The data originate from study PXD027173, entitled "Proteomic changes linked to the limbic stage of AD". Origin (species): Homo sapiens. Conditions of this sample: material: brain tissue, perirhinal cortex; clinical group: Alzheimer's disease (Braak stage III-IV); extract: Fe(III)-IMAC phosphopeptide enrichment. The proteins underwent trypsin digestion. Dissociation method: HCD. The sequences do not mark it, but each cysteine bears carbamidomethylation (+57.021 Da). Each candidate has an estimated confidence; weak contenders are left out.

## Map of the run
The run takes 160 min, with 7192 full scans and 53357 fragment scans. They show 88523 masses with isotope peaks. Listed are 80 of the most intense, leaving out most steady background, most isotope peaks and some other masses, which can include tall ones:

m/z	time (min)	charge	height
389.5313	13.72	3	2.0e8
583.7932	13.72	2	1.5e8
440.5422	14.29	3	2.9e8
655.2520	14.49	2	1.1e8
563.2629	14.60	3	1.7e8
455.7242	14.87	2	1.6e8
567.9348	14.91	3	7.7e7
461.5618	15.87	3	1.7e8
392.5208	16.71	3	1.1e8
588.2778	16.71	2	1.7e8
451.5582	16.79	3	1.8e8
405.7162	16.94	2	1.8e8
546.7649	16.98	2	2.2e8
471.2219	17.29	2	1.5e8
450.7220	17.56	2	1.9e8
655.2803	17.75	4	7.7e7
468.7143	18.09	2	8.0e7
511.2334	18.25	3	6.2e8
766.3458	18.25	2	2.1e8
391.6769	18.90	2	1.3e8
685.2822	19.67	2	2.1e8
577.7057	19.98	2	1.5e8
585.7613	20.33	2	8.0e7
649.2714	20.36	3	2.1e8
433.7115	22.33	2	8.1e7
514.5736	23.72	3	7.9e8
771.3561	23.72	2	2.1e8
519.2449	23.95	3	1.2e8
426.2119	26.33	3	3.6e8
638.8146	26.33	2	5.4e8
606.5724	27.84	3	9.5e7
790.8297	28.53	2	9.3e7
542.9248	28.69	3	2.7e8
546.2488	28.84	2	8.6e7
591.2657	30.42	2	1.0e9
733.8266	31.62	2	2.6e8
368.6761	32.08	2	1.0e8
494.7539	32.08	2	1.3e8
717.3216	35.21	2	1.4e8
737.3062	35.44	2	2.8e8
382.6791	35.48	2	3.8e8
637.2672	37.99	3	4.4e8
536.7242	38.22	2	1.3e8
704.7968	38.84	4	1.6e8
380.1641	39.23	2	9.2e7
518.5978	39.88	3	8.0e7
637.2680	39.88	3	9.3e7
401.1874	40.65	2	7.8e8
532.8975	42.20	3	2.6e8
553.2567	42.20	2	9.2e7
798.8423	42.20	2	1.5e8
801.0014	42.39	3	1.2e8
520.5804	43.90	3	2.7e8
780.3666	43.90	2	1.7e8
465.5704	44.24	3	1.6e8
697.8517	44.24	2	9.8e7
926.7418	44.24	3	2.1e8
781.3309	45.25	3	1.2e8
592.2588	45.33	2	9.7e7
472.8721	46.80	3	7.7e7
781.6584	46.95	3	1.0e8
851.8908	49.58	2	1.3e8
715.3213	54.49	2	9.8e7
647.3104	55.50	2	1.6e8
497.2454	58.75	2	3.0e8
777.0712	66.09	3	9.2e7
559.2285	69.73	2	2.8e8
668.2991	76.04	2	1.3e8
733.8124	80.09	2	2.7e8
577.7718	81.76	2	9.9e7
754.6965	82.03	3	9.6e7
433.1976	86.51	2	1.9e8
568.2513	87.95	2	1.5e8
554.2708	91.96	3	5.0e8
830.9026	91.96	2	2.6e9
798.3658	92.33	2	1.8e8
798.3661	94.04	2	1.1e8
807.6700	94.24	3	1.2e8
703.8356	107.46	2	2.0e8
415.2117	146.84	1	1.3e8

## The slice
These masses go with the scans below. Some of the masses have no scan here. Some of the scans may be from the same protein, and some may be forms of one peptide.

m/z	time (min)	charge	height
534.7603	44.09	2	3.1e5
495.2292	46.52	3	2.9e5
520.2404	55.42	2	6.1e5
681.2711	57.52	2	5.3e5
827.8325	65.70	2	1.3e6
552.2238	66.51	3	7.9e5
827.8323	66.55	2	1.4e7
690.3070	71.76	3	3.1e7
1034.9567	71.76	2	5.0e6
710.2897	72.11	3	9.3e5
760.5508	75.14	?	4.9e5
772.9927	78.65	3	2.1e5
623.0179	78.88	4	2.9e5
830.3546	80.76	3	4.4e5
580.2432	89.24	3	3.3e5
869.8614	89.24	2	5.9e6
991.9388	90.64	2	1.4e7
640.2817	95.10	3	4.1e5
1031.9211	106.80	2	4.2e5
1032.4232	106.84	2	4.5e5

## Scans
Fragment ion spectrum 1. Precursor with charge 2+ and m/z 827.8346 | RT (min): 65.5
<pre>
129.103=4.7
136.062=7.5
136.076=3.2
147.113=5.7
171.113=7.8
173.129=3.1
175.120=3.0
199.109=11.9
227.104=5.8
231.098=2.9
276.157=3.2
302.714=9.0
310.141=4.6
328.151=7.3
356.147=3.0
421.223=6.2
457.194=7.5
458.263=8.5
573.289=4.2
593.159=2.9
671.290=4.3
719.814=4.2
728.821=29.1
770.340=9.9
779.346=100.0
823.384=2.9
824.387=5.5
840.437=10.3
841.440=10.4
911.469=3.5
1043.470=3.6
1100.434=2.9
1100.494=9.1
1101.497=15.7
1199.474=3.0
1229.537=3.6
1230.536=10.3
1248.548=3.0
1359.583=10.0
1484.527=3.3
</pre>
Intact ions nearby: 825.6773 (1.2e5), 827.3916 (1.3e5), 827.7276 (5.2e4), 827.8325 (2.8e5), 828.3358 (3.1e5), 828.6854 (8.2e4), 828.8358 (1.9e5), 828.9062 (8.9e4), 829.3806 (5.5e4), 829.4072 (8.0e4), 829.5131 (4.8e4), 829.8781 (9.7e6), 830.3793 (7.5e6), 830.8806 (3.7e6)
Peak annotations: y1-H2O = 129.103 | imm Y = 136.076 | y1 = 147.113 | a2 = 171.113 | b2 = 199.109 | y2 = 276.157 | b3-H2O = 310.141 | b3 = 328.151 | int(PEE) = 356.147 | b4 = 457.194 | y4-H3PO4 = 458.263 | y5-H3PO4 = 573.289 | y7-H3PO4 = 823.384 | y9-H3PO4 = 1043.470 | y10-H3PO4 = 1100.494 | y11-H3PO4 = 1229.537
Peptide: TPEEGGYSYDIS(ph)EK (prob. 0.98)
From: Microtubule-associated protein 1B (MAP1B, P46821)

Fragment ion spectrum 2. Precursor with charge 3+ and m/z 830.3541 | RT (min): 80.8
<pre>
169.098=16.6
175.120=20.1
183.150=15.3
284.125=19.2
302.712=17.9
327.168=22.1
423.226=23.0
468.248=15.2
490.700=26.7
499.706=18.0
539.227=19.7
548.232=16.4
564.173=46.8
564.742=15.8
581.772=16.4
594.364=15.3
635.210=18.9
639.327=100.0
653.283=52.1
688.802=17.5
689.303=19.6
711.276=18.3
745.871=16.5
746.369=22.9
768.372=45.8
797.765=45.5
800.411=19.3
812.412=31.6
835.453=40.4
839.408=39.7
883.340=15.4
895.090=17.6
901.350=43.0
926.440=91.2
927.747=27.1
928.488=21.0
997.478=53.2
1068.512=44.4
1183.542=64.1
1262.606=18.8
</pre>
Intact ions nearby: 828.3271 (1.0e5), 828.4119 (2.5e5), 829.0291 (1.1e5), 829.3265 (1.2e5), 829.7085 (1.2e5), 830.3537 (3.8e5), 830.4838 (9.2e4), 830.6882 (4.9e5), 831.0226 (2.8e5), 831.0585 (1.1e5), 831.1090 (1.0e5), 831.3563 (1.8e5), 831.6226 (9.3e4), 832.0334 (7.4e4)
Peak annotations: y1 = 175.120 | int(PPID) = 423.226 | int(PIDAA) = 468.248 | b10-H3PO4^2 = 499.706 | b11-H3PO4^2 = 548.232 | y5 = 639.327 | b13^2 = 711.276 | y14^2 = 745.871 | y14^2 isotope = 746.369 | y6 = 768.372 | y7 = 839.408 | b9-H3PO4 = 901.350 | y8 = 926.440 | y9 = 997.478 | y10 = 1068.512 | y11 = 1183.542
Peptide: TATCHSSSS(ph)PPIDAASAEPYGFR (prob. 0.40); alternatively TATCHS(ph)SSSPPIDAASAEPYGFR (prob. 0.15); alternatively TATCHSS(ph)SSPPIDAASAEPYGFR (prob. 0.15); alternatively TATCHSSS(ph)SPPIDAASAEPYGFR (prob. 0.10)
Localization is not certain.
From: Microtubule-associated protein 1B (MAP1B, P46821), if the peptide is right

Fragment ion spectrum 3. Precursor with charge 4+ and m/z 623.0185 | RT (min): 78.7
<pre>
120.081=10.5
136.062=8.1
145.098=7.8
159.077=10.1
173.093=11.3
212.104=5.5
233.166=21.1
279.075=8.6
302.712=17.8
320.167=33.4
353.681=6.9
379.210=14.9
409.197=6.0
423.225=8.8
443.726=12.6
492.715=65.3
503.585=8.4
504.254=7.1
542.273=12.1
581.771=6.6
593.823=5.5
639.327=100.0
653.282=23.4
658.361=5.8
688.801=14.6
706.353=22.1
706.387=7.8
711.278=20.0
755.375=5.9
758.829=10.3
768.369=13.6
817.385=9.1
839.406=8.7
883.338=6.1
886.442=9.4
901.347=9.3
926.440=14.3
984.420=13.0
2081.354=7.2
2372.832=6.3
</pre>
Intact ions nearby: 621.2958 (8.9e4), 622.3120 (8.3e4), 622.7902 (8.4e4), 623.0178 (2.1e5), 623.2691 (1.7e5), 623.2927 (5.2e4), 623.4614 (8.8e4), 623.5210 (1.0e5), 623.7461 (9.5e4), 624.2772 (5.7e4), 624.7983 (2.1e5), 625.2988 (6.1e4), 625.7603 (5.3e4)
Peak annotations: imm F = 120.081 | a2 = 145.098 | int(AS) = 159.077 | b2 = 173.093 | y5^2 = 320.167 | y3 = 379.210 | int(PPID) = 423.225 | y4 = 542.273 | y5 = 639.327 | b13^2 = 711.278 | y6 = 768.369 | y7 = 839.406 | b9-H3PO4 = 901.347 | y8 = 926.440
Peptide: TATCHSSSS(ph)PPIDAASAEPYGFR (prob. 0.45); alternatively TATCHSSS(ph)SPPIDAASAEPYGFR (prob. 0.15); alternatively TATCHSS(ph)SSPPIDAASAEPYGFR (prob. 0.10); alternatively TATCHS(ph)SSSPPIDAASAEPYGFR (prob. 0.10)
Localization is not certain.
From: Microtubule-associated protein 1B (MAP1B, P46821)

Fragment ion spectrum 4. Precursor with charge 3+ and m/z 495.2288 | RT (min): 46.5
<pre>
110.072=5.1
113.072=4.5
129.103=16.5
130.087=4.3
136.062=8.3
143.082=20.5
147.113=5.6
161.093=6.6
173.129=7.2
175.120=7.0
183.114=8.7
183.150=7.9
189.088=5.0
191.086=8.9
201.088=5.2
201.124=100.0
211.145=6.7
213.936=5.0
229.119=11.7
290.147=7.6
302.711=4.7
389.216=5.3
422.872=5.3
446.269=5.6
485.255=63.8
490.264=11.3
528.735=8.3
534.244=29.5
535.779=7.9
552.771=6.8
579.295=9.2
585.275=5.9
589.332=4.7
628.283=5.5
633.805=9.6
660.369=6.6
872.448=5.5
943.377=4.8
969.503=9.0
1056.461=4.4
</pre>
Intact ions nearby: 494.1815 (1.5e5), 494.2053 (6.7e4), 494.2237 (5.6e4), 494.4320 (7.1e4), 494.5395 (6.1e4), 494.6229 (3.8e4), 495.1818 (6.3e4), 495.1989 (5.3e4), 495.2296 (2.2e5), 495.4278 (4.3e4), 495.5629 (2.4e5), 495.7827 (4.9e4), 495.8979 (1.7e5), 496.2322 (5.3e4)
Peak annotations: y1-H2O = 129.103 | y1-NH3 = 130.087 | y1 = 147.113 | int(ST-CO) = 161.093 | int(ST) = 189.088 | a2 = 201.124 | b2 = 229.119 | y10-H3PO4^2 = 485.255 | y10^2 = 534.244 | y11-H3PO4^2 = 535.779 | y12-H3PO4^2 = 579.295 | y12^2 = 628.283 | y9-H3PO4 = 872.448 | y10-H3PO4 = 969.503
Peptide: DLSTPGLEKDS(ph)GGK (prob. 0.90)
From: Microtubule-associated protein 1B (MAP1B, P46821)

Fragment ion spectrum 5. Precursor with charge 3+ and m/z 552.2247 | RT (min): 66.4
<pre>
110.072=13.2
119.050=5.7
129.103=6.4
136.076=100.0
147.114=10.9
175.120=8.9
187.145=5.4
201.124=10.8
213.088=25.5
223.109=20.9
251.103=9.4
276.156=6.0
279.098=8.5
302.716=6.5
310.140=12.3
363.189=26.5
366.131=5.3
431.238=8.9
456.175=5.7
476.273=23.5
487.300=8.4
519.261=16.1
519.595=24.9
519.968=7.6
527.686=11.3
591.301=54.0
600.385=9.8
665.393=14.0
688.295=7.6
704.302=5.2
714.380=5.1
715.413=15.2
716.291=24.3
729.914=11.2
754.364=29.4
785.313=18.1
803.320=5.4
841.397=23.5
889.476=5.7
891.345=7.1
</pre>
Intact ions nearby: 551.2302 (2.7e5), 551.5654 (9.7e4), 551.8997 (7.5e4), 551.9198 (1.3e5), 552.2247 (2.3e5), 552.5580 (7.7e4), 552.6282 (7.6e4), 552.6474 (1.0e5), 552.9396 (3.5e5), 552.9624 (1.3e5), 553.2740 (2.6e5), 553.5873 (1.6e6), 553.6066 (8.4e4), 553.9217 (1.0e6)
Peak annotations: y1-H2O = 129.103 | imm Y = 136.076 | y1 = 147.114 | int(IS) = 201.124 | int(YS-CO) = 223.109 | int(YS) = 251.103 | y2 = 276.156 | int(YD) = 279.098 | b3-H3PO4 = 310.140 | y3 = 363.189 | int(SYD) = 366.131 | y4 = 476.273 | y5 = 591.301 | b7-H3PO4 = 716.291 | y6 = 754.364 | b8-H3PO4 = 803.320 | y7 = 841.397
Peptide: T(ph)PEEGGYSYDISEK (prob. 0.99)
From: Microtubule-associated protein 1B (MAP1B, P46821)

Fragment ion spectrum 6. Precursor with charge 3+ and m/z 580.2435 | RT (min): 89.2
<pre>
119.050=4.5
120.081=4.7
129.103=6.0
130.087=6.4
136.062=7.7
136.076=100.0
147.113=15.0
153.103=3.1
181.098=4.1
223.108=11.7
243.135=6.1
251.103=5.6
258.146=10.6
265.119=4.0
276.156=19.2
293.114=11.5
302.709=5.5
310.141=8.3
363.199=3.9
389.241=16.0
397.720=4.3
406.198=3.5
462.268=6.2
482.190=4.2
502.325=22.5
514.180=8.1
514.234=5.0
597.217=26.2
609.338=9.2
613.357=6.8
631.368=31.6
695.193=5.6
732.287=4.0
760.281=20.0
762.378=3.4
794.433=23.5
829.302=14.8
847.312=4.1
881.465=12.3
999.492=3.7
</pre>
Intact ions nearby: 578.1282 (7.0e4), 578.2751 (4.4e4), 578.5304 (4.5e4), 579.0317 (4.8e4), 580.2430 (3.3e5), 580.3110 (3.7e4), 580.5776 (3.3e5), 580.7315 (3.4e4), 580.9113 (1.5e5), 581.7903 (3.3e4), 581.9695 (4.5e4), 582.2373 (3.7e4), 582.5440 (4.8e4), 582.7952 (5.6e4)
Peak annotations: y1-H2O = 129.103 | y1-NH3 = 130.087 | imm Y = 136.076 | y1 = 147.113 | b2-H3PO4 = 181.098 | int(YS-CO) = 223.108 | int(EI) = 243.135 | int(YS) = 251.103 | y2-H2O = 258.146 | int(YE-CO) = 265.119 | y2 = 276.156 | int(YE) = 293.114 | b3-H3PO4 = 310.141 | y3 = 389.241 | y6^2 = 397.720 | int(YEI) = 406.198 | b5-H3PO4 = 482.190 | y4 = 502.325 | int(PEDGD) = 514.180 | b6-H3PO4 = 597.217 | y5-H2O = 613.357 | y5 = 631.368 | b6 = 695.193 | b7-H3PO4 = 760.281 | y6 = 794.433 | b8-H3PO4 = 847.312 | y7 = 881.465
Peptide: T(ph)PEDGDYSYEIIEK (prob. 0.99)
From: Microtubule-associated protein 1B (MAP1B, P46821)

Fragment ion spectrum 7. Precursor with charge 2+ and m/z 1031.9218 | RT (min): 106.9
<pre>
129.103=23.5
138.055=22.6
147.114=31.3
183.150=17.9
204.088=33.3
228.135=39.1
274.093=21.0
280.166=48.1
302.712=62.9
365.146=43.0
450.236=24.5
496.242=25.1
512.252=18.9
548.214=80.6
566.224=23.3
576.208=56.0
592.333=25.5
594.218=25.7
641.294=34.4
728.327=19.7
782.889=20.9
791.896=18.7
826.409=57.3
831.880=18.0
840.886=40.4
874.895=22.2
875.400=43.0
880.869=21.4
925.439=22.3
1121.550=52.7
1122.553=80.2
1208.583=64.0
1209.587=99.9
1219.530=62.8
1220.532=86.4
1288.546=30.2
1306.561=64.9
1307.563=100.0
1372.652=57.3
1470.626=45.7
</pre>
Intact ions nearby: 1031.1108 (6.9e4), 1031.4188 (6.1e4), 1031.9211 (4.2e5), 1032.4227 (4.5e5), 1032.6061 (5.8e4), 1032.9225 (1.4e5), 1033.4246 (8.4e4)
Peak annotations: y1-H2O = 129.103 | y1 = 147.114 | b5-H3PO4 = 496.242 | a5 = 566.224 | b5-H2O = 576.208 | y6 = 592.333 | b5 = 594.218 | y16-H3PO4^2 = 874.895 | y16-H3PO4^2 isotope = 875.400 | y11-H3PO4 = 1121.550 | y12-H3PO4 = 1208.583 | y11 = 1219.530 | y11 isotope = 1220.532 | y12-H2O = 1288.546 | y12 = 1306.561 | y12 isotope = 1307.563
Peptide: ESS(ph)PLYSPTFS(ph)DSTSAVK (prob. 0.70); alternatively ESS(ph)PLYSPT(ph)FSDSTSAVK (prob. 0.05)
Localization is not certain.
From: Microtubule-associated protein 1B (MAP1B, P46821), if the peptide is right

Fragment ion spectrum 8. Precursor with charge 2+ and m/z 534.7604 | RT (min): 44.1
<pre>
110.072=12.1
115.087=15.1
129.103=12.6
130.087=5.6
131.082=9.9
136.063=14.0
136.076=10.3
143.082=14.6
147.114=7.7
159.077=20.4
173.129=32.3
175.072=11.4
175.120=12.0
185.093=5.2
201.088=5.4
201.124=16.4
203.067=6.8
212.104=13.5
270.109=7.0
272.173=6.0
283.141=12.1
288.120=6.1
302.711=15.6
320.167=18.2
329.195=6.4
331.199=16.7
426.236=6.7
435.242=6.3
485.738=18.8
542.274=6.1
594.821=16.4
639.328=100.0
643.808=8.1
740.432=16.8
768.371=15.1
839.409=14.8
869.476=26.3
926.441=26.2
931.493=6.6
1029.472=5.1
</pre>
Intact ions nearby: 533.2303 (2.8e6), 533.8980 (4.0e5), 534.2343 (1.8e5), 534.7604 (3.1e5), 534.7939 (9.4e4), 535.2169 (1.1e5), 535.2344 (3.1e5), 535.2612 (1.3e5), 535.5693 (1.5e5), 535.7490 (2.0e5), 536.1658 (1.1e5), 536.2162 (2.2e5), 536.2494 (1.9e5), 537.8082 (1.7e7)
Peak annotations: a2 = 115.087 | int(AS-CO) = 131.082 | imm Y = 136.076 | b2 = 143.082 | int(AS) = 159.077 | y1 = 175.120 | int(AE) = 201.088 | b3-H2O = 212.104 | int(SAE-H2O) = 270.109 | b4-H2O = 283.141 | int(SAE) = 288.120 | y5^2 = 320.167 | y4 = 542.274 | y5 = 639.328 | y6 = 768.371 | y7 = 839.409 | y8 = 926.441
Peptide: AASAEPYGFR (prob. 0.99)
From: Microtubule-associated protein 1B (MAP1B, P46821)

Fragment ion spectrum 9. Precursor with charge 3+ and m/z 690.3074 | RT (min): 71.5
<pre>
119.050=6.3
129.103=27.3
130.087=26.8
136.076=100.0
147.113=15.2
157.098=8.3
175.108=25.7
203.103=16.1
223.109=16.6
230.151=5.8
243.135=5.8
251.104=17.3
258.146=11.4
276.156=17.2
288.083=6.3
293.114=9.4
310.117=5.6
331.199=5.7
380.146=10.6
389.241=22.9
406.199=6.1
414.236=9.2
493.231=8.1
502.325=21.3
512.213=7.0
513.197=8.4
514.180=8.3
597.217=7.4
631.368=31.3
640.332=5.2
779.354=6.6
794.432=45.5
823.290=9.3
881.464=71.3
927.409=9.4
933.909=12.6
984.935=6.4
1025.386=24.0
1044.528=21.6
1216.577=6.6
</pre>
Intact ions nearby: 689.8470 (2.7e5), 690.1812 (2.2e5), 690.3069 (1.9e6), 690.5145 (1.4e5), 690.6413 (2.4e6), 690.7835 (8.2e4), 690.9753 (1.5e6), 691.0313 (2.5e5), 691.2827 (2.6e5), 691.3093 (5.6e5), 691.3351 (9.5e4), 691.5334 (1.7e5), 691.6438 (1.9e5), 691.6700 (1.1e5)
Relative to scan 6, the neutral mass is about 330.19 Da heavier. Shared peaks include that scan's y1, y2, y3, y4, y5, y6 and y7. Moved by the same mass: that scan's b6 to 1025.386 (b9 here).
Peak annotations: y1-H2O = 129.103 | y1-NH3 = 130.087 | imm Y = 136.076 | y1 = 147.113 | b3-H2O^2 = 157.098 | a2 = 175.108 | b2 = 203.103 | int(YS-CO) = 223.109 | int(TK) = 230.151 | int(EI) = 243.135 | int(YS) = 251.104 | y2-H2O = 258.146 | y2 = 276.156 | int(DGD) = 288.083 | int(YE) = 293.114 | int(KT(ph)) = 310.117 | b3 = 331.199 | int(SYE) = 380.146 | y3 = 389.241 | int(YEI) = 406.199 | b4-H3PO4 = 414.236 | int(SYEI) = 493.231 | y4 = 502.325 | b4 = 512.213 | b9^2 = 513.197 | int(PEDGD) = 514.180 | y5 = 631.368 | b6-H3PO4 = 640.332 | y13^2 = 779.354 | y6 = 794.432 | y7 = 881.464 | b9-H3PO4 = 927.409 | y15^2 = 933.909 | b9 = 1025.386 | y8 = 1044.528 | y10 = 1216.577
Peptide: TTKT(ph)PEDGDYSYEIIEK (prob. 0.99)
From: Microtubule-associated protein 1B (MAP1B, P46821)

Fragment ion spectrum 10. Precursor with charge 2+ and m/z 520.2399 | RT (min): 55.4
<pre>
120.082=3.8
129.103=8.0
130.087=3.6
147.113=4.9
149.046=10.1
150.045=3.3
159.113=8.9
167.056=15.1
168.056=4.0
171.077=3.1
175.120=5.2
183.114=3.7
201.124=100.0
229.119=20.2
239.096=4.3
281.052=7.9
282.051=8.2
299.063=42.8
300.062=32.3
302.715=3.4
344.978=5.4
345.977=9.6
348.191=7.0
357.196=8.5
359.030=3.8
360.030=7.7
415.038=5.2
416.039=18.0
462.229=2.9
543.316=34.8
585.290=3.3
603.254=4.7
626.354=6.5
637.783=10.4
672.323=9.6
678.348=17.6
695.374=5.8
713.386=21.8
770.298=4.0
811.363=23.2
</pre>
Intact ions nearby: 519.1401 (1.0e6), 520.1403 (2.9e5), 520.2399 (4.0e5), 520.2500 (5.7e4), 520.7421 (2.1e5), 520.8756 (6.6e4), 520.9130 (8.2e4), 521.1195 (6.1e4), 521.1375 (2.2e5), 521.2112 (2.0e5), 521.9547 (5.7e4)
Peak annotations: y1-H2O = 129.103 | y1-NH3 = 130.087 | y1 = 147.113 | a2 = 201.124 | b2 = 229.119 | y7-H3PO4^2 = 357.196 | y5 = 543.316 | y6-H3PO4 = 626.354 | y7-H3PO4 = 713.386 | y7 = 811.363
Peptide: DLST(ph)PGLEK (prob. 0.95)
From: Microtubule-associated protein 1B (MAP1B, P46821)

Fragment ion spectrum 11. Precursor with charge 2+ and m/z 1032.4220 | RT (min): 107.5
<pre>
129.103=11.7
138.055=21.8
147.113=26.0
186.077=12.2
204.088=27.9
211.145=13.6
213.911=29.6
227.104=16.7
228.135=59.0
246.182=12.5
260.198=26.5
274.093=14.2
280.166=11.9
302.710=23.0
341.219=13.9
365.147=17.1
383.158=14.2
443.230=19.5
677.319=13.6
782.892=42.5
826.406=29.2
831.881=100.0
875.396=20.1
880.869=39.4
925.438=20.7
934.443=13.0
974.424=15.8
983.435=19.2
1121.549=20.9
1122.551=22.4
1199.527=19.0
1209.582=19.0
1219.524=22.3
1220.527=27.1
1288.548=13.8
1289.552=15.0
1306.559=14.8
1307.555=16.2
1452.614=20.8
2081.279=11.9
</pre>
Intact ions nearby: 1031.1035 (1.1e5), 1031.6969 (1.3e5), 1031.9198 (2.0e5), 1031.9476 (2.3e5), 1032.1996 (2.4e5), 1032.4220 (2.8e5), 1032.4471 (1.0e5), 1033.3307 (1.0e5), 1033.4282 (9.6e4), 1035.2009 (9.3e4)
Peak annotations: y1-H2O = 129.103 | y1 = 147.113 | y2 = 246.182 | b4-H2O = 383.158 | b6 = 677.319 | y11-H3PO4 = 1121.549 | y11-H3PO4 isotope = 1122.551 | y11 = 1219.524 | y11 isotope = 1220.527 | y12-H3PO4 = 1288.548 | y12-H3PO4 isotope = 1289.552
Peptide: ESSPLYS(ph)PTFSDS(ph)TSAVK as its M+1 isotope (prob. 0.10); alternatively ESSPLYS(ph)PTFSDSTS(ph)AVK as its M+1 isotope (prob. 0.10); alternatively ESS(ph)PLYSPTFSDS(ph)TSAVK as its M+1 isotope (prob. 0.05); alternatively ESS(ph)PLYSPTFSDSTS(ph)AVK as its M+1 isotope (prob. 0.05)
Localization is not certain.
From: Microtubule-associated protein 1B (MAP1B, P46821), if the peptide is right

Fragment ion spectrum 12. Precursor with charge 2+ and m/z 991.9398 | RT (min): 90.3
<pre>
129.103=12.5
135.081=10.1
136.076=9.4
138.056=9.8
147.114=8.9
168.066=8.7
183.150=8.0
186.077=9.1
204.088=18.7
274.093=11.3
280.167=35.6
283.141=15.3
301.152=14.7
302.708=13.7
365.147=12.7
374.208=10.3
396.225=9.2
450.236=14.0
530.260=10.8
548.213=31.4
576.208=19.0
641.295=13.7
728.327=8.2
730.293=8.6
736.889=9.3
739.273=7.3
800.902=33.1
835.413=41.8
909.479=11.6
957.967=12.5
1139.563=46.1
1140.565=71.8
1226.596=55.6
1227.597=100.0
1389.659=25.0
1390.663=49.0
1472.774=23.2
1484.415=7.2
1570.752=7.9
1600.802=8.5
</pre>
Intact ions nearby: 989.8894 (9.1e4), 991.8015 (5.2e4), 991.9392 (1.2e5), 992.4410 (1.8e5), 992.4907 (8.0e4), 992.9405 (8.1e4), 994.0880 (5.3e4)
Peak annotations: y1-H2O = 129.103 | imm Y = 136.076 | y1 = 147.114 | int(PLY) = 374.208 | b5-H2O = 576.208 | b6-H2O = 739.273 | y11 = 1139.563 | y12 = 1226.596 | y13 = 1389.659
Peptide: ESS(ph)PLYSPTFSDSTSAVK (prob. 0.45); alternatively ES(ph)SPLYSPTFSDSTSAVK (prob. 0.10)
Localization is not certain.
From: Microtubule-associated protein 1B (MAP1B, P46821), if the peptide is right

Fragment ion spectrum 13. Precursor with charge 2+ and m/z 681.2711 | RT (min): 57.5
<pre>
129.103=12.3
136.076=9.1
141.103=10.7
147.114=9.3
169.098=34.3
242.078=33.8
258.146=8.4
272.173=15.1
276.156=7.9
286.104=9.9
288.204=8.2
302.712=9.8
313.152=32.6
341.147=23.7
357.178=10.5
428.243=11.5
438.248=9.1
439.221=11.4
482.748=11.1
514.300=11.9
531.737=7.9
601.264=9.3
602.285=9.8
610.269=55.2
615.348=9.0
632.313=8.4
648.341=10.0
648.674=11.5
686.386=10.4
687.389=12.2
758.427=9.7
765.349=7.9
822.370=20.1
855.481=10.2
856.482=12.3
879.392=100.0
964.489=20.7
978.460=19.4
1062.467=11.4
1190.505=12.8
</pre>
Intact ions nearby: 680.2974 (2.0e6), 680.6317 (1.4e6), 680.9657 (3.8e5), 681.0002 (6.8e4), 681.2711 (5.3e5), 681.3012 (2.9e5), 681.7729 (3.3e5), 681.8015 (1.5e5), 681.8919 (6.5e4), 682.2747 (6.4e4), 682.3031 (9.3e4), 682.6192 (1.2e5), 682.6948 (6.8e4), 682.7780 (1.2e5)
Peak annotations: y1-H2O = 129.103 | imm Y = 136.076 | y1 = 147.114 | y2-H2O = 258.146 | y2 = 276.156 | b3-H3PO4 = 286.104 | y3 = 439.221 | y4 = 602.285 | y5 = 765.349 | y6 = 822.370 | y7 = 879.392 | y8 = 978.460
Peptide: TS(ph)DVGGYYYEK (prob. 0.65); alternatively T(ph)SDVGGYYYEK (prob. 0.35)
Localization is not certain.
From: Microtubule-associated protein 1B (MAP1B, P46821)

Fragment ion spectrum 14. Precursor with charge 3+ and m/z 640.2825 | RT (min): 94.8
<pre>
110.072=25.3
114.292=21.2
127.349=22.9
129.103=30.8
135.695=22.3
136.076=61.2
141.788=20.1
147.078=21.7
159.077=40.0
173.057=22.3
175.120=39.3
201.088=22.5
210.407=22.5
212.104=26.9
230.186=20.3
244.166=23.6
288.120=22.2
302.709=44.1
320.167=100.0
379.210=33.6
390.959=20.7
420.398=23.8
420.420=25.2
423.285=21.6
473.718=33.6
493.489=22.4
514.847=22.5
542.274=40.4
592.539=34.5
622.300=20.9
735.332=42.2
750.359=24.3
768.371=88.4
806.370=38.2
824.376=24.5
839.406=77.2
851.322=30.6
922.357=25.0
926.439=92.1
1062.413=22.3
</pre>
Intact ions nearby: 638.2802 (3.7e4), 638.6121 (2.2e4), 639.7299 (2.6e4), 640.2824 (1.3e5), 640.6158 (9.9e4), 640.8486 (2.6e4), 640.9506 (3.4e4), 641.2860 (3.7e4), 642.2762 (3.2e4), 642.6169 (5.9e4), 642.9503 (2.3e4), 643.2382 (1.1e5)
Compared with scan 8, the neutral mass is about 850.32 Da heavier. Recurring here: scan 8's y1, y4, y5^2, y6, y7 and y8.
Peak annotations: imm Y = 136.076 | a2 = 147.078 | int(AS) = 159.077 | y1 = 175.120 | int(AE) = 201.088 | int(SAE) = 288.120 | y5^2 = 320.167 | y3 = 379.210 | y4 = 542.274 | y5-NH3 = 622.300 | y6-H2O = 750.359 | y6 = 768.371 | b9-H3PO4 = 824.376 | y7 = 839.406 | b8 = 851.322 | b9 = 922.357 | y8 = 926.439 | b11-H2O = 1062.413
Peptide: SSSS(ph)PPIDAASAEPYGFR (prob. 0.60); alternatively S(ph)SSSPPIDAASAEPYGFR (prob. 0.15); alternatively SSS(ph)SPPIDAASAEPYGFR (prob. 0.10); alternatively SS(ph)SSPPIDAASAEPYGFR (prob. 0.10)
Localization is not certain.
From: Microtubule-associated protein 1B (MAP1B, P46821)

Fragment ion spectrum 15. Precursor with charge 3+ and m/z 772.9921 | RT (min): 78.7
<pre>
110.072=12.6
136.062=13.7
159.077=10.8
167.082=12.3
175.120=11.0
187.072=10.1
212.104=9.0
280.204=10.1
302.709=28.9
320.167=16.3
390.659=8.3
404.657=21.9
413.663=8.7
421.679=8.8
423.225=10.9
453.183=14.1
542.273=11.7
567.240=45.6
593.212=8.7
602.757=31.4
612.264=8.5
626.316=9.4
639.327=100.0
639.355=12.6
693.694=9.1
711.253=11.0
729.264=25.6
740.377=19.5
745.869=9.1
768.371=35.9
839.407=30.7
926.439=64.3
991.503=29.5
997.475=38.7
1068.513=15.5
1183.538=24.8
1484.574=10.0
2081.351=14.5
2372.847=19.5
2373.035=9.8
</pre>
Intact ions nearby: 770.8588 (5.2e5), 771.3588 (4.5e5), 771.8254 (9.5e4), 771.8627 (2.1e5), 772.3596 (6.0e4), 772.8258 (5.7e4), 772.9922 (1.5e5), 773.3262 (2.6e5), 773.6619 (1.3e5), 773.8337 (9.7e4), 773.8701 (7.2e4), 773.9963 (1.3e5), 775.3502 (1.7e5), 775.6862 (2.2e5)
Peak annotations: imm H = 110.072 | int(AS) = 159.077 | y1 = 175.120 | int(DA) = 187.072 | y5^2 = 320.167 | b8-H3PO4^2 = 413.663 | int(PPID) = 423.225 | y4 = 542.273 | y5 = 639.327 | b7-H3PO4 = 729.264 | y14^2 = 745.869 | y6 = 768.371 | y7 = 839.407 | y8 = 926.439 | y9 = 997.475 | y10 = 1068.513 | y11 = 1183.538
Peptide: TCHSSSS(ph)PPIDAASAEPYGFR (prob. 0.45); alternatively TCHS(ph)SSSPPIDAASAEPYGFR (prob. 0.15); alternatively TCHSS(ph)SSPPIDAASAEPYGFR (prob. 0.15); alternatively TCHSSS(ph)SPPIDAASAEPYGFR (prob. 0.10)
Localization is not certain.
From: Microtubule-associated protein 1B (MAP1B, P46821)

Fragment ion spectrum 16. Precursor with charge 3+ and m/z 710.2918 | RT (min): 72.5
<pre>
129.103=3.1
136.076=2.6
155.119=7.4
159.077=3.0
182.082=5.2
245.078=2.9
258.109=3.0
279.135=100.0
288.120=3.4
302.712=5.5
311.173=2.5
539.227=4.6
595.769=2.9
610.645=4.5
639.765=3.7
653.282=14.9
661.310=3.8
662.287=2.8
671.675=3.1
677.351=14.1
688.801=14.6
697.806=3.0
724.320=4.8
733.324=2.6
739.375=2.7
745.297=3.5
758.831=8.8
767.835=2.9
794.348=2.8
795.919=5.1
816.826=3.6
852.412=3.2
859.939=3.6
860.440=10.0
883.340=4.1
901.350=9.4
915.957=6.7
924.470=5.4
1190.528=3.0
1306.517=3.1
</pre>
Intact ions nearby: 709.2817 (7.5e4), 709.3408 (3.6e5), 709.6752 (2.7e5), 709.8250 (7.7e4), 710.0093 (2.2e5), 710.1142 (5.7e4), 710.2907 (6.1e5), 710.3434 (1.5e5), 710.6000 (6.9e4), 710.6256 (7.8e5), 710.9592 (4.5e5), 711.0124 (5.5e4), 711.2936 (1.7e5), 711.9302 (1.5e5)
Peak annotations: imm Y = 136.076 | int(AS) = 159.077 | y1 = 182.082 | int(DAA) = 258.109 | y2 = 279.135 | int(SAE) = 288.120 | b13-H3PO4^2 = 662.287 | b14-H3PO4^2 = 697.806 | b15-H3PO4^2 = 733.324 | b7 = 745.297 | b16-H2O^2 = 816.826 | b9-H3PO4 = 901.350 | b12 = 1306.517
Peptide: TATCHSSSS(ph)PPIDAASAEPY (prob. 0.70); alternatively TATCHSSS(ph)SPPIDAASAEPY (prob. 0.15)
Localization is not certain.
From: Microtubule-associated protein 1B (MAP1B, P46821)

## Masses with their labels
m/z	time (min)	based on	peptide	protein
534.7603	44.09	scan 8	AASAEPYGFR	MAP1B
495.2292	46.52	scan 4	DLSTPGLEKDS(ph)GGK	MAP1B
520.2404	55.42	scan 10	DLST(ph)PGLEK	MAP1B
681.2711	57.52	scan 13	TS(ph)DVGGYYYEK (site uncertain)	MAP1B
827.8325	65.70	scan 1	TPEEGGYSYDIS(ph)EK	MAP1B
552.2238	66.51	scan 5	T(ph)PEEGGYSYDISEK	MAP1B
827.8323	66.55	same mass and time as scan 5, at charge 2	T(ph)PEEGGYSYDISEK	MAP1B
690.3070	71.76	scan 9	TTKT(ph)PEDGDYSYEIIEK	MAP1B
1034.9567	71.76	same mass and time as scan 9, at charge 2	TTKT(ph)PEDGDYSYEIIEK	MAP1B
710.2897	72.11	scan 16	TATCHSSSS(ph)PPIDAASAEPY (site uncertain)	MAP1B
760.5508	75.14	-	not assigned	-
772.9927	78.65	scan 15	TCHSSSS(ph)PPIDAASAEPYGFR (site uncertain)	MAP1B
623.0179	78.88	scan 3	TATCHSSSS(ph)PPIDAASAEPYGFR (site uncertain)	MAP1B
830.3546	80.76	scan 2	TATCHSSSS(ph)PPIDAASAEPYGFR (only a guess)	MAP1B, if the peptide is right
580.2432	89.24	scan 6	T(ph)PEDGDYSYEIIEK	MAP1B
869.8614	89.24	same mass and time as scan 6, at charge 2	T(ph)PEDGDYSYEIIEK	MAP1B
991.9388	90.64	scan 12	ESS(ph)PLYSPTFSDSTSAVK (only a guess)	MAP1B, if the peptide is right
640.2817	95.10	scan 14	SSSS(ph)PPIDAASAEPYGFR (site uncertain)	MAP1B
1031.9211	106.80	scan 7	ESS(ph)PLYSPTFS(ph)DSTSAVK (uncertain)	MAP1B, if the peptide is right
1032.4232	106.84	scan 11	ESSPLYS(ph)PTFSDS(ph)TSAVK as its M+1 isotope (only a guess)	MAP1B, if the peptide is right

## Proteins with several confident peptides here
- Scans 1, 3, 4, 5, 6, 8, 9, 10, 13, 14, 15 and 16: 11 peptides of Microtubule-associated protein 1B (MAP1B, P46821). These scans cover residues 1811-1833, 1850-1863, 1898-1908, 1929-1945 and 1949-1962 of its 2468 residues. Scans 2, 7, 11 and 12 may belong here too.